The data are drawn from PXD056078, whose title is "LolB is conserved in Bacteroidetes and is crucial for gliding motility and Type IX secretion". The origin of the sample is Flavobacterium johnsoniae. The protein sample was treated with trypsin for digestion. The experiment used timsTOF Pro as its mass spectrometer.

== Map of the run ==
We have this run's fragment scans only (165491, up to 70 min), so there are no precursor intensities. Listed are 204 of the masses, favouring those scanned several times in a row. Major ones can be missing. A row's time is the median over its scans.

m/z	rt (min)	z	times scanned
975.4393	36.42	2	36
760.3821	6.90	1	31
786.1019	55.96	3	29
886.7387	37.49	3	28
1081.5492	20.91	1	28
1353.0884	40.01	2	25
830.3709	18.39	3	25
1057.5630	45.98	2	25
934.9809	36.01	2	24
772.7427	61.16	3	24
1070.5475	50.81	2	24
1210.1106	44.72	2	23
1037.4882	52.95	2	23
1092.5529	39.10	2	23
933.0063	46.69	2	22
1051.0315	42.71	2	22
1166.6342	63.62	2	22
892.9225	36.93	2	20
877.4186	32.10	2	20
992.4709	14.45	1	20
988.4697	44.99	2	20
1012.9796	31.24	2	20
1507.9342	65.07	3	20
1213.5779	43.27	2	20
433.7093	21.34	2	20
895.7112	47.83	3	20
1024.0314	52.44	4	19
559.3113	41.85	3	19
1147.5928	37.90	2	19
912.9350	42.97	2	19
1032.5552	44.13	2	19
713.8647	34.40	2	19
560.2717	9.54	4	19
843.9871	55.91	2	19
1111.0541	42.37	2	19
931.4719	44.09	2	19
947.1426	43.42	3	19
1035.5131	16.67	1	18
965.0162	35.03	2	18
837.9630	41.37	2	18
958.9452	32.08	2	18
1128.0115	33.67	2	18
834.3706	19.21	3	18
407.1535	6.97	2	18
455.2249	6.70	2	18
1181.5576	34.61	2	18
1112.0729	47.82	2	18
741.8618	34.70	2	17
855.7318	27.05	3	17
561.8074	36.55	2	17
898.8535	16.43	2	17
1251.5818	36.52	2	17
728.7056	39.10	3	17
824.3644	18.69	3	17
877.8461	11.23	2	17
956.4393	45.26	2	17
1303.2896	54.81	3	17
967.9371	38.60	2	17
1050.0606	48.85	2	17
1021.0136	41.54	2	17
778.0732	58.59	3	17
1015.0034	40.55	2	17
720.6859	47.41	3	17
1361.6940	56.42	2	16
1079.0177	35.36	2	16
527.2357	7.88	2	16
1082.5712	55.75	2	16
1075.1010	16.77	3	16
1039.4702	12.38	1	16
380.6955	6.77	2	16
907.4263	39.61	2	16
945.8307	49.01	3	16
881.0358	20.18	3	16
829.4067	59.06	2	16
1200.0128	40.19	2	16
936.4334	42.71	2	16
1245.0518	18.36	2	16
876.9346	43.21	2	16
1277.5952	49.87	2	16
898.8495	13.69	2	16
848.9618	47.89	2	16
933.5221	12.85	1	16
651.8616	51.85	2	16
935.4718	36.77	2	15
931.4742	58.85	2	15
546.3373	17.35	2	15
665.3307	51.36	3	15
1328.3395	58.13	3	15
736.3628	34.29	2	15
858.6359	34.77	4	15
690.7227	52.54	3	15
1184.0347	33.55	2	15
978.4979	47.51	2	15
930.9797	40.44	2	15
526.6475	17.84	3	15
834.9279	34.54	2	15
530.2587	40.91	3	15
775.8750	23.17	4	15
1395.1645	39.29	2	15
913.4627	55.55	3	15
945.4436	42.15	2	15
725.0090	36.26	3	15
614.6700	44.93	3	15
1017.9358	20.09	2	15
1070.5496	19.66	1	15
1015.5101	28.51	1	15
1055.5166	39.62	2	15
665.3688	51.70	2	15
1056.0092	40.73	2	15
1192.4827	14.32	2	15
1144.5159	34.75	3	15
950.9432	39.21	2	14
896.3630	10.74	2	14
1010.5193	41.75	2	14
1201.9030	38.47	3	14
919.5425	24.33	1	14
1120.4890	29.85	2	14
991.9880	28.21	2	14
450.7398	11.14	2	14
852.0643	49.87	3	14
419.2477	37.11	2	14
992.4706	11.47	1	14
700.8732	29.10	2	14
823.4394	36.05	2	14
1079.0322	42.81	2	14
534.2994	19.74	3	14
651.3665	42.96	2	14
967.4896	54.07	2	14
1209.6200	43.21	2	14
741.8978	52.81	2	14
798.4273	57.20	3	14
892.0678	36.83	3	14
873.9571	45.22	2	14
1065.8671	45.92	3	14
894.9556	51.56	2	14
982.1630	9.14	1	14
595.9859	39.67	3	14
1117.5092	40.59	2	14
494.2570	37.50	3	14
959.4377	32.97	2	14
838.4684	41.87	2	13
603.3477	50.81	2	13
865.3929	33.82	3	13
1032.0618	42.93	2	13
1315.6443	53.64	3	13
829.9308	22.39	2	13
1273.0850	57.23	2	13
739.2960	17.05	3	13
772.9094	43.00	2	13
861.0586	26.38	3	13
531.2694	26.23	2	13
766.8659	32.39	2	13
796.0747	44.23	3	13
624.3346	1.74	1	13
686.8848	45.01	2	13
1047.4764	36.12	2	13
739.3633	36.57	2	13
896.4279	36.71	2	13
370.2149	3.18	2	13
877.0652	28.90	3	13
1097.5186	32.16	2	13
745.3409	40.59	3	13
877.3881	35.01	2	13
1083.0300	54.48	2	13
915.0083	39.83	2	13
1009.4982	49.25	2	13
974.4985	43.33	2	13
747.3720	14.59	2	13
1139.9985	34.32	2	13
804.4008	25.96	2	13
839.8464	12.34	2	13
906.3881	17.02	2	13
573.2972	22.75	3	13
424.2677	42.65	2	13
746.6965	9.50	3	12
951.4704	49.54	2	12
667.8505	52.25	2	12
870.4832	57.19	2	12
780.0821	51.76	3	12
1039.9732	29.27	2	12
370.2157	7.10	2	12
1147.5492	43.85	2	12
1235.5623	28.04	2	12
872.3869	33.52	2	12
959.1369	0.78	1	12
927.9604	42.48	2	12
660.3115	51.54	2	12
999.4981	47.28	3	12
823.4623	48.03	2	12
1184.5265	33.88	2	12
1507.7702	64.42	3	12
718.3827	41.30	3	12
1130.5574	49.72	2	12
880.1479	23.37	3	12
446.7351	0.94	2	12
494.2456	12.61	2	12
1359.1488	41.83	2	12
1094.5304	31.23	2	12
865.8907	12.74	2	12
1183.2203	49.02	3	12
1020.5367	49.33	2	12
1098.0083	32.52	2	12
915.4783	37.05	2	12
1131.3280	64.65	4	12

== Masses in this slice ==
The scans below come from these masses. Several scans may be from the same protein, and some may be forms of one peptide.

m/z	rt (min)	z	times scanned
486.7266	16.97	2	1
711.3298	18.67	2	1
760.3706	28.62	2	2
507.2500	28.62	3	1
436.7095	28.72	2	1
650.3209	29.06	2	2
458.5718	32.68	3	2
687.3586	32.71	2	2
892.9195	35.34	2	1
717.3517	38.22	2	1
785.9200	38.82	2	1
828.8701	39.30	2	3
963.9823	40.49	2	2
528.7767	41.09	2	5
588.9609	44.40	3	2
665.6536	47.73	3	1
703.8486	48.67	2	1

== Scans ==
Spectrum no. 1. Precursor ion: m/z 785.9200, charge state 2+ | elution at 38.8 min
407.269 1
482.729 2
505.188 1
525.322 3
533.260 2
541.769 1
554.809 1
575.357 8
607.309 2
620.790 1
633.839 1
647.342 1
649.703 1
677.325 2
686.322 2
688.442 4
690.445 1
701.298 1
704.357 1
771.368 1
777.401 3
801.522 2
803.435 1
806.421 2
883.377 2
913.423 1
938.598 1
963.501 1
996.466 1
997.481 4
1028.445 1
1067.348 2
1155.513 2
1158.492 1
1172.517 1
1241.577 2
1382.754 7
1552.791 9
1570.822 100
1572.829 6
What it could be:
* TSSNDQHLLPFLAK - 0.99
Peaks accounted for: 505.188 = b5, 575.357 = y5, 620.790 = b11++, 688.442 = y6, 704.357 = b13-NH3++, 777.401 = precursor-NH3++, 801.522 = y7, 883.377 = b8, 938.598 = y8, 996.466 = b9, 1382.754 = y12, 1570.822 = precursor

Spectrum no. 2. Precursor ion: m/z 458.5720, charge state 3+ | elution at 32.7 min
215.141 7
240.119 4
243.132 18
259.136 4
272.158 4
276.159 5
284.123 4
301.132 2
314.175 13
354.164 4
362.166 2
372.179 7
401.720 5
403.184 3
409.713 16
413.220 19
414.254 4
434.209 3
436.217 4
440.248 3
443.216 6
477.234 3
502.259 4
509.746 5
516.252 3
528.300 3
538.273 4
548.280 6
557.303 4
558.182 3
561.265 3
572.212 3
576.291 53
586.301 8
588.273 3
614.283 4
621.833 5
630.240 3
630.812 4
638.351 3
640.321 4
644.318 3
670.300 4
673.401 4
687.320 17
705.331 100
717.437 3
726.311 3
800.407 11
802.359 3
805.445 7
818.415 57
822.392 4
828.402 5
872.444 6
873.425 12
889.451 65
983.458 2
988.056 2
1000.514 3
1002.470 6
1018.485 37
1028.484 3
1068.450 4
What it could be:
* IELEALEYHTR - 0.99
Peaks accounted for: 215.141 = a2, 243.132 = b2, 259.136 = y2-NH3, 409.713 = y6++, 413.220 = y3, 436.217 = y7-H2O++, 477.234 = ALEY internal, 509.746 = y8++, 576.291 = y4, 630.812 = y10++, 687.320 = y5-H2O, 705.331 = y5, 800.407 = y6-H2O, 818.415 = y6, 889.451 = y7, 1018.485 = y8

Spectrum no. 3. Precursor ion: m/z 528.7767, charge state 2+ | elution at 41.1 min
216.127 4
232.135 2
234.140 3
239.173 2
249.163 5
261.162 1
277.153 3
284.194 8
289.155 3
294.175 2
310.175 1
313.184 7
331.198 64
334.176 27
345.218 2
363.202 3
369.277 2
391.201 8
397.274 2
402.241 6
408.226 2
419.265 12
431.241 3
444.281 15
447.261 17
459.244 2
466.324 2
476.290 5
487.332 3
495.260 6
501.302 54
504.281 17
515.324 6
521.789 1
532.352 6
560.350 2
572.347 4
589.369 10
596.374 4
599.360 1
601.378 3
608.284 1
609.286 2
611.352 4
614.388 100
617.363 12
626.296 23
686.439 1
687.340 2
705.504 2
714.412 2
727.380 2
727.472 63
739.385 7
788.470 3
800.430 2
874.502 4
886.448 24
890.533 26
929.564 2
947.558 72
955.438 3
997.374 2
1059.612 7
What it could be:
* AVFLMSNFK - 0.90
Peaks accounted for: 277.153 = y2-NH3, 391.201 = y3-NH3, 408.226 = y3, 495.260 = y4, 608.284 = y5-H2O, 626.296 = y5, 739.385 = y6, 886.448 = y7

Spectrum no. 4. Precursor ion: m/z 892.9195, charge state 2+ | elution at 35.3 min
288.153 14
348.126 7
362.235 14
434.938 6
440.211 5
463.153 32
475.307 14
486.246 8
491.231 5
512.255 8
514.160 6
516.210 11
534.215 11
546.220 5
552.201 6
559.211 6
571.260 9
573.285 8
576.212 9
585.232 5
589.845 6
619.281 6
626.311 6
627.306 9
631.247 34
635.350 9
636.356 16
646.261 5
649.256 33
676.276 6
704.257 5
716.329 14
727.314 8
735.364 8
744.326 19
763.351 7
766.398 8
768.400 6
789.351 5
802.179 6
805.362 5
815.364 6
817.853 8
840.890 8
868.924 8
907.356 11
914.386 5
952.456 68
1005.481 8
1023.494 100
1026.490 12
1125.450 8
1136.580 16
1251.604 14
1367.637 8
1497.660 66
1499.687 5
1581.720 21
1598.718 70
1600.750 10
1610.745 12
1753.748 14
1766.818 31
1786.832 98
What it could be:
* SVTMDDIAGEMC[+57.0215]ISKK - 0.99
Peaks accounted for: 288.153 = b3, 362.235 = y3, 512.255 = y9++, 516.210 = b5-H2O, 534.215 = b5, 626.311 = y11++, 631.247 = b6-H2O, 635.350 = y5, 649.256 = b6, 744.326 = b7-H2O, 766.398 = y6, 815.364 = b8-H2O, 840.890 = y15-NH3++, 952.456 = y8, 1005.481 = y9-H2O, 1023.494 = y9, 1136.580 = y10, 1251.604 = y11, 1497.660 = y13, 1581.720 = y14-NH3, 1598.718 = y14

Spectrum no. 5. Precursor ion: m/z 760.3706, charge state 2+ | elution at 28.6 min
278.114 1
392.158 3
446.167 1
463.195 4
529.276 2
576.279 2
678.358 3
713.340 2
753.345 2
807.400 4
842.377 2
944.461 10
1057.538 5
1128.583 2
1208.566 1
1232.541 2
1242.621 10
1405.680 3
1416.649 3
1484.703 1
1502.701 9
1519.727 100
What it could be:
* NYNAIHENFEIR - 0.99
Peaks accounted for: 278.114 = b2, 392.158 = b3, 446.167 = b4-NH3, 463.195 = b4, 529.276 = y8++, 576.279 = b5, 678.358 = y5, 713.340 = b6, 807.400 = y6, 842.377 = b7, 944.461 = y7, 1057.538 = y8, 1128.583 = y9, 1232.541 = b10, 1242.621 = y10, 1405.680 = y11, 1519.727 = precursor

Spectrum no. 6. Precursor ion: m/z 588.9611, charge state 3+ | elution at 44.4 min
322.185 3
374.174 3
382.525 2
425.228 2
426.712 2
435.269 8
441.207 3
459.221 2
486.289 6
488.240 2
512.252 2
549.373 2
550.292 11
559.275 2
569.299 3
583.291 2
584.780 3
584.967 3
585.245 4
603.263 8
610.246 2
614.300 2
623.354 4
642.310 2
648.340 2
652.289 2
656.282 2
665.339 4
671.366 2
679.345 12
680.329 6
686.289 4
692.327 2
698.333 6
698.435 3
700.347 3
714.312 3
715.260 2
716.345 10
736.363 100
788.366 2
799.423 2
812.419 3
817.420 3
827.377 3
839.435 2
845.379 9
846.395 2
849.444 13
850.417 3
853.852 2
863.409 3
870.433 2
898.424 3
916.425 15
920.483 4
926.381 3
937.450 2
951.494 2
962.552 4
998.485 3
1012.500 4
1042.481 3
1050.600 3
What it could be:
* ETKEDLEALGEDIFR - 0.99
Peaks accounted for: 322.185 = y2, 425.228 = y7++, 435.269 = y3, 488.240 = b4, 550.292 = y4, 583.291 = precursor-NH3+++, 585.245 = b5-H2O, 603.263 = b5, 679.345 = y5, 698.333 = b6-H2O, 716.345 = b6, 736.363 = y6, 827.377 = b7-H2O, 845.379 = b7, 849.444 = y7, 898.424 = b8-H2O, 916.425 = b8, 920.483 = y8, 1012.500 = b9-NH3

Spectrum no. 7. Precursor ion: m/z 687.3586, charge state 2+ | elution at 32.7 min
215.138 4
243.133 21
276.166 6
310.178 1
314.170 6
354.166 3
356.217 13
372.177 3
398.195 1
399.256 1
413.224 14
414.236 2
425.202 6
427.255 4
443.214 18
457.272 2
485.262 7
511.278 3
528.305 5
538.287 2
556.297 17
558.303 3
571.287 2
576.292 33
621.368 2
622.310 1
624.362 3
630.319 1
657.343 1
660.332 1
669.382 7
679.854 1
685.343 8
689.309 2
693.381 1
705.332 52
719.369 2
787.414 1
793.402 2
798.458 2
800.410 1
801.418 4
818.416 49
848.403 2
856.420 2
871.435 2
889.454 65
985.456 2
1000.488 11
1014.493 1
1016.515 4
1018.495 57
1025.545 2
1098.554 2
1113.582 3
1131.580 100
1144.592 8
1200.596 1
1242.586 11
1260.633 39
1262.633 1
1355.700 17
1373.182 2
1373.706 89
Same neutral mass as scan 2, at another charge and at about the same time. Shared peaks include scan 2's b2, y3, y4, y5, y6, y7 and y8.
What it could be:
* IELEALEYHTR - 0.99
Peaks accounted for: 215.138 = a2, 243.133 = b2, 276.166 = y2, 314.170 = LEA internal, 354.166 = ELE-H2O internal, 356.217 = b3, 372.177 = ELE internal, 413.224 = y3, 427.255 = LEAL internal, 443.214 = ELEA internal, 485.262 = b4, 528.305 = a5, 538.287 = b5-H2O, 556.297 = b5, 576.292 = y4, 622.310 = y10-NH3++, 669.382 = b6, 705.332 = y5, 800.410 = y6-H2O, 818.416 = y6, 871.435 = y7-H2O, 889.454 = y7, 1000.488 = y8-H2O, 1018.495 = y8, 1098.554 = b9, 1113.582 = y9-H2O, 1131.580 = y9, 1260.633 = y10, 1373.706 = precursor

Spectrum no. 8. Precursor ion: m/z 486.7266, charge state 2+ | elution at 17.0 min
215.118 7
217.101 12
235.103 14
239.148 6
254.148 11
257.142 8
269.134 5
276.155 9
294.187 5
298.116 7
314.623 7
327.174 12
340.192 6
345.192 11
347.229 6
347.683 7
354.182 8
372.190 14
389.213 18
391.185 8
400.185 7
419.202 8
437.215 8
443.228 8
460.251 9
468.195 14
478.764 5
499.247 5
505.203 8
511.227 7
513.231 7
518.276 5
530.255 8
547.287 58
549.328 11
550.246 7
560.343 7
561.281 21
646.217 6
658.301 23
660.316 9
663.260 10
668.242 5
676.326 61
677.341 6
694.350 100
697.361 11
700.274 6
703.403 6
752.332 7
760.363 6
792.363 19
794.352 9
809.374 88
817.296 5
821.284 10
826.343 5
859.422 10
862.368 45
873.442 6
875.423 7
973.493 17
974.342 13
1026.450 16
What it could be:
* YDFSANQK - 0.99
Peaks accounted for: 347.683 = y6++, 372.190 = y3-NH3, 389.213 = y3, 443.228 = y4-NH3, 460.251 = y4, 530.255 = y5-NH3, 547.287 = y5, 694.350 = y6, 792.363 = y7-NH3, 809.374 = y7, 826.343 = b7

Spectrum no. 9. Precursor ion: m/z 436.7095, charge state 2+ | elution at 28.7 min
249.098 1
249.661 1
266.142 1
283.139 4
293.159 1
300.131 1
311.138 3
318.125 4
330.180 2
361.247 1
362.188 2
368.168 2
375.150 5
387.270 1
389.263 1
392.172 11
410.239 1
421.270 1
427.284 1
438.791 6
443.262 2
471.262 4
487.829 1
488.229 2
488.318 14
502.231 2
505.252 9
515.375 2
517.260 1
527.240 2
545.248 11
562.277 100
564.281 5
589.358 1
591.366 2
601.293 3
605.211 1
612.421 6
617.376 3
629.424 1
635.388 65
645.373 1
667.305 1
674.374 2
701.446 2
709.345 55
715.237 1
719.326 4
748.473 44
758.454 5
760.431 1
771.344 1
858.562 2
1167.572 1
What it could be:
* YFGLGC[+57.0215]R - 0.99
Peaks accounted for: 283.139 = a2, 311.138 = b2, 318.125 = y2-NH3, 375.150 = y3-NH3, 392.172 = y3, 488.229 = y4-NH3, 505.252 = y4, 545.248 = y5-NH3, 562.277 = y5, 709.345 = y6

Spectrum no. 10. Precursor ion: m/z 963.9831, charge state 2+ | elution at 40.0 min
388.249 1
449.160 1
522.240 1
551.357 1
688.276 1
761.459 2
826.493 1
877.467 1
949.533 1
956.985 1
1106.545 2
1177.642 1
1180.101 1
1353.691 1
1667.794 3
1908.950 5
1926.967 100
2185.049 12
What it could be:
* DMFKNNIDTSPIYQLK - 0.90
Peaks accounted for: 388.249 = y3, 522.240 = b4, 761.459 = y6, 949.533 = y8, 1177.642 = y10, 1667.794 = b14, 1926.967 = precursor

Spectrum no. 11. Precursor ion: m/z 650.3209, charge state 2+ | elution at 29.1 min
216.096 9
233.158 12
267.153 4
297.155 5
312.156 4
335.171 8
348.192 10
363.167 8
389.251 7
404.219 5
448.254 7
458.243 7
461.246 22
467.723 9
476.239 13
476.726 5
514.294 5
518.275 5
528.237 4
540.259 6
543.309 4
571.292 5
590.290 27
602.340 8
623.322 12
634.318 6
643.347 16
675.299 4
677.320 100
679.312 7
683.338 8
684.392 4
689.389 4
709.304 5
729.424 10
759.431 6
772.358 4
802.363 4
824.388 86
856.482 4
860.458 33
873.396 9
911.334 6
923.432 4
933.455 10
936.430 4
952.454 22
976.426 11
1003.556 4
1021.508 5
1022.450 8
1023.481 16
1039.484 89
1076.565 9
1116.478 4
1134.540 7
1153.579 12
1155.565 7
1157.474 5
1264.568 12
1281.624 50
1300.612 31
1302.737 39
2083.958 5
What it could be:
* FLSQFSEGASAR - 0.99
Peaks accounted for: 216.096 = SQ internal, 348.192 = b3, 363.167 = SQF internal, 404.219 = y4, 458.243 = b4-H2O, 461.246 = y5, 467.723 = y9-H2O++, 476.726 = y9++, 590.290 = y6, 623.322 = b5, 677.320 = y7, 824.388 = y8, 952.454 = y9, 1022.450 = y10-NH3, 1039.484 = y10, 1134.540 = y11-H2O

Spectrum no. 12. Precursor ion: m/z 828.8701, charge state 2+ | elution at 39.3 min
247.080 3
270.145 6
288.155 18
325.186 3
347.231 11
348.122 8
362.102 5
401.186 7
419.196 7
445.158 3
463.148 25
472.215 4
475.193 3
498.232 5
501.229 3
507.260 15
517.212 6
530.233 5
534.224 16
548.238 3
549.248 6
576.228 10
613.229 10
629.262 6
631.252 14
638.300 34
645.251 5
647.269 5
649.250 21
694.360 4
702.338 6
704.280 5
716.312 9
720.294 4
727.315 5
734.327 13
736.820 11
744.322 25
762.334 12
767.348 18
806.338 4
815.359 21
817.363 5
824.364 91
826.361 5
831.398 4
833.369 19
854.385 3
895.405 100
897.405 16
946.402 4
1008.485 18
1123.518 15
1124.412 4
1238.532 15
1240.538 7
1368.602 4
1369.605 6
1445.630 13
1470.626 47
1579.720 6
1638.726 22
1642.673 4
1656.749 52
Relative to scan 4, this peptide measures about 128.10 Da lighter. The peaks in common include that scan's b3, b5 and b6. Shifted by that mass: scan 4's y5 to 507.260 (y4 here), y6 to 638.300 (y5 here), y8 to 824.364 (y7 here), y9 to 895.405 (y8 here), y10 to 1008.485 (y9 here).
What it could be:
* SVTMDDIAGEMC[+57.0215]ISK - 0.99
Peaks accounted for: 270.145 = b3-H2O, 288.155 = b3, 347.231 = y3, 348.122 = TMD internal, 362.102 = MDD internal, 401.186 = b4-H2O, 419.196 = b4, 463.148 = TMDD internal, 507.260 = y4, 534.224 = b5, 638.300 = y5, 649.250 = b6, 744.322 = b7-H2O, 762.334 = b7, 767.348 = y6, 815.359 = b8-H2O, 824.364 = y7, 833.369 = b8, 895.405 = y8, 1008.485 = y9, 1123.518 = y10, 1238.532 = y11, 1470.626 = y13

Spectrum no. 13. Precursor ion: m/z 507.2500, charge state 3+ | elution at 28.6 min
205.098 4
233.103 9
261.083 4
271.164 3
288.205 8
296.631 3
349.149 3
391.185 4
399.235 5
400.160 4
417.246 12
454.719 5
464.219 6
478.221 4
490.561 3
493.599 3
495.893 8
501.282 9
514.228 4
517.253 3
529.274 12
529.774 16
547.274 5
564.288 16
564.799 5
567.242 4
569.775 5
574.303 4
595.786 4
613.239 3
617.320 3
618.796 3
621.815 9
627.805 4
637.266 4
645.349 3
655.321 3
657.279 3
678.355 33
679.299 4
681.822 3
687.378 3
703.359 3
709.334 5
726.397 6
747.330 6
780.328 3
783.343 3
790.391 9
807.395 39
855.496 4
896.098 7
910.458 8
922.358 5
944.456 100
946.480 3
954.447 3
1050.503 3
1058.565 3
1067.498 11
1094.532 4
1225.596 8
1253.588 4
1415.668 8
The same neutral mass as scan 5, at another charge and at about the same time. Shared peaks include scan 5's y5, y6, y7 and y8++.
What it could be:
* NYNAIHENFEIR - 0.99
Peaks accounted for: 261.083 = b2-NH3, 288.205 = y2, 349.149 = YNA internal, 399.235 = y3-H2O, 417.246 = y3, 464.219 = y7-NH3++, 529.274 = y8++, 529.774 = y8++ iso1, 564.799 = y9++, 621.815 = y10++, 678.355 = y5, 703.359 = y11++, 807.395 = y6, 944.456 = y7, 1225.596 = y10-NH3

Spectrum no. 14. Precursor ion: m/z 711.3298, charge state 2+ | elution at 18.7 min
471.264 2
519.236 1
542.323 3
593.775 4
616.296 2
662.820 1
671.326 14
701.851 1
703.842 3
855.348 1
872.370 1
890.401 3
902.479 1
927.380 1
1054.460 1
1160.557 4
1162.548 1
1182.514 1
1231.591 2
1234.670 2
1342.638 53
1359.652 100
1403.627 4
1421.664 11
What it could be: no reliable match

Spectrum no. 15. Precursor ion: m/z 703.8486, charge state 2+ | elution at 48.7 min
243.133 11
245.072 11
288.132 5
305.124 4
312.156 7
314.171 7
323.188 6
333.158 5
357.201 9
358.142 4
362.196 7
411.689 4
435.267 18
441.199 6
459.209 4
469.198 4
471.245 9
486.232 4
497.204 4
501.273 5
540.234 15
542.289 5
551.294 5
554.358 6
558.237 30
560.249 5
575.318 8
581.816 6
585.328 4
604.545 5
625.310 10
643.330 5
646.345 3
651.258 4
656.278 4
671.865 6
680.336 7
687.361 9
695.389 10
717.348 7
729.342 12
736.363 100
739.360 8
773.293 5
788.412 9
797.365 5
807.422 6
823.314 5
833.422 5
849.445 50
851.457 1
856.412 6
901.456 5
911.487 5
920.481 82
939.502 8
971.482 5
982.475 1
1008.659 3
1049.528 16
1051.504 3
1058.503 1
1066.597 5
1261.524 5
Compared with scan 6, this peptide measures about 358.18 Da lighter. Shared peaks include that scan's y3, y6, y7 and y8. Shifted by that mass: scan 6's b8 to 558.237 (b5 here).
What it could be:
* EDLEALGEDIFR - 0.99
Peaks accounted for: 243.133 = LE internal, 245.072 = b2, 314.171 = LEA internal, 435.267 = y3, 469.198 = b4-H2O, 540.234 = b5-H2O, 558.237 = b5, 581.816 = y10++, 736.363 = y6, 849.445 = y7, 920.481 = y8, 1049.528 = y9

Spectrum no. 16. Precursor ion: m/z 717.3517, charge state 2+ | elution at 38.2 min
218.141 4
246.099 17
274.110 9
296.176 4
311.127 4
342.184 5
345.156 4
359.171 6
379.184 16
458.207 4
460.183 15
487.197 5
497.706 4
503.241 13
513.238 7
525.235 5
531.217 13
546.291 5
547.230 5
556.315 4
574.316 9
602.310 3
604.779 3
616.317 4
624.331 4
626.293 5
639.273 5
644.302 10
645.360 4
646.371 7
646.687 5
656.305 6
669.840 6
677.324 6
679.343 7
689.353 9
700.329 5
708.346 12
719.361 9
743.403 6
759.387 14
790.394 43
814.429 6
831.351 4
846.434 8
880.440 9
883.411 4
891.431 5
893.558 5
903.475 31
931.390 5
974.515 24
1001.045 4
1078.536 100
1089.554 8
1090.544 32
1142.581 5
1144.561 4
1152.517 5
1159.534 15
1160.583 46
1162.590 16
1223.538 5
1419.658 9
What it could be:
* SWADALTDENIAK - 0.99
Peaks accounted for: 345.156 = b3, 460.183 = b4, 531.217 = b5, 556.315 = y5-H2O, 574.316 = y5, 626.293 = b6-H2O, 644.302 = b6, 689.353 = y6, 708.346 = precursor-H2O++, 790.394 = y7, 903.475 = y8, 974.515 = y9, 1089.554 = y10, 1142.581 = y11-H2O, 1160.583 = y11

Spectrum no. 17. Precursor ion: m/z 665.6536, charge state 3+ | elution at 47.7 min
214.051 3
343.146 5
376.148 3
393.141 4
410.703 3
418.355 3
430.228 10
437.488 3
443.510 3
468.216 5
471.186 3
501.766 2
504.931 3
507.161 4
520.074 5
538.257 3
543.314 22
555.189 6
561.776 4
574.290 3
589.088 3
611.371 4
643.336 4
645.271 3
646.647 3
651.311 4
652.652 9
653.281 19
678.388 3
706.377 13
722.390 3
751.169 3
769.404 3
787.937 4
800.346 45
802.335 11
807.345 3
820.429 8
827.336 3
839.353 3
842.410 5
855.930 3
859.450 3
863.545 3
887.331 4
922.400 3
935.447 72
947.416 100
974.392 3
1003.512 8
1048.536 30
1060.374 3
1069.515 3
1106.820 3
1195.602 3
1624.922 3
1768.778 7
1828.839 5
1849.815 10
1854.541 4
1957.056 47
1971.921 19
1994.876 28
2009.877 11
What it could be:
* KSDVLYNDIFFDDFEK - 0.99
Peaks accounted for: 393.141 = YND internal, 430.228 = b4, 538.257 = y4, 543.314 = b5, 653.281 = y5, 678.388 = a6, 706.377 = b6, 800.346 = y6, 820.429 = b7, 935.447 = b8, 947.416 = y7, 1048.536 = b9, 1195.602 = b10, 1849.815 = y15-NH3

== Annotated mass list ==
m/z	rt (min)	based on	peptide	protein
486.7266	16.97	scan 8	YDFSANQK	Acyl-CoA reductase (A5FH29)
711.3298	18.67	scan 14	unlabelled	-
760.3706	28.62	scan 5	NYNAIHENFEIR	Transcriptional regulator, TetR family (A0A1M5H387)
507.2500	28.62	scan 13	NYNAIHENFEIR	Transcriptional regulator, TetR family (A0A1M5H387)
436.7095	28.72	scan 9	YFGLGC[+57.0215]R	Acyl-CoA reductase (A5FH29)
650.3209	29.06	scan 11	FLSQFSEGASAR	Acyl-CoA reductase (A5FH29)
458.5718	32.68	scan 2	IELEALEYHTR	Transcriptional regulator, TetR family (A0A1M5H387)
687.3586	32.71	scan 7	IELEALEYHTR	Transcriptional regulator, TetR family (A0A1M5H387)
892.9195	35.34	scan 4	SVTMDDIAGEMC[+57.0215]ISKK	Transcriptional regulator, TetR family (A0A1M5H387)
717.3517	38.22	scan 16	SWADALTDENIAK	Acyl-CoA reductase (A5FH29)
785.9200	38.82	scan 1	TSSNDQHLLPFLAK	Acyl-CoA reductase (A5FH29)
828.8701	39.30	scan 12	SVTMDDIAGEMC[+57.0215]ISK	Transcriptional regulator, TetR family (A0A1M5H387)
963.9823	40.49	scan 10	DMFKNNIDTSPIYQLK	Transcriptional regulator, TetR family (A0A1M5H387)
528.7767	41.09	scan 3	AVFLMSNFK	Acyl-CoA reductase (A5FH29)
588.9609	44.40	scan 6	ETKEDLEALGEDIFR	Acyl-CoA reductase (A5FH29)
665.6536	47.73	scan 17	KSDVLYNDIFFDDFEK	Acyl-CoA reductase (A5FH29)
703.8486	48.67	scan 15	EDLEALGEDIFR	Acyl-CoA reductase (A5FH29)

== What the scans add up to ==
- Scans 1, 3, 6, 8, 9, 11, 15, 16 and 17: 9 peptides of Acyl-CoA reductase (Fjoh_2463, A5FH29). These scans cover residues 16-43, 66-78, 83-90, 124-137, 200-221 and 262-270 of its 354 residues.
- Scans 2, 4, 5, 7, 10, 12 and 13: 5 peptides of Transcriptional regulator, TetR family (SAMN05444388_101685, A0A1M5H387). These scans cover residues 20-35, 70-81, 86-101 and 169-179 of its 199 residues.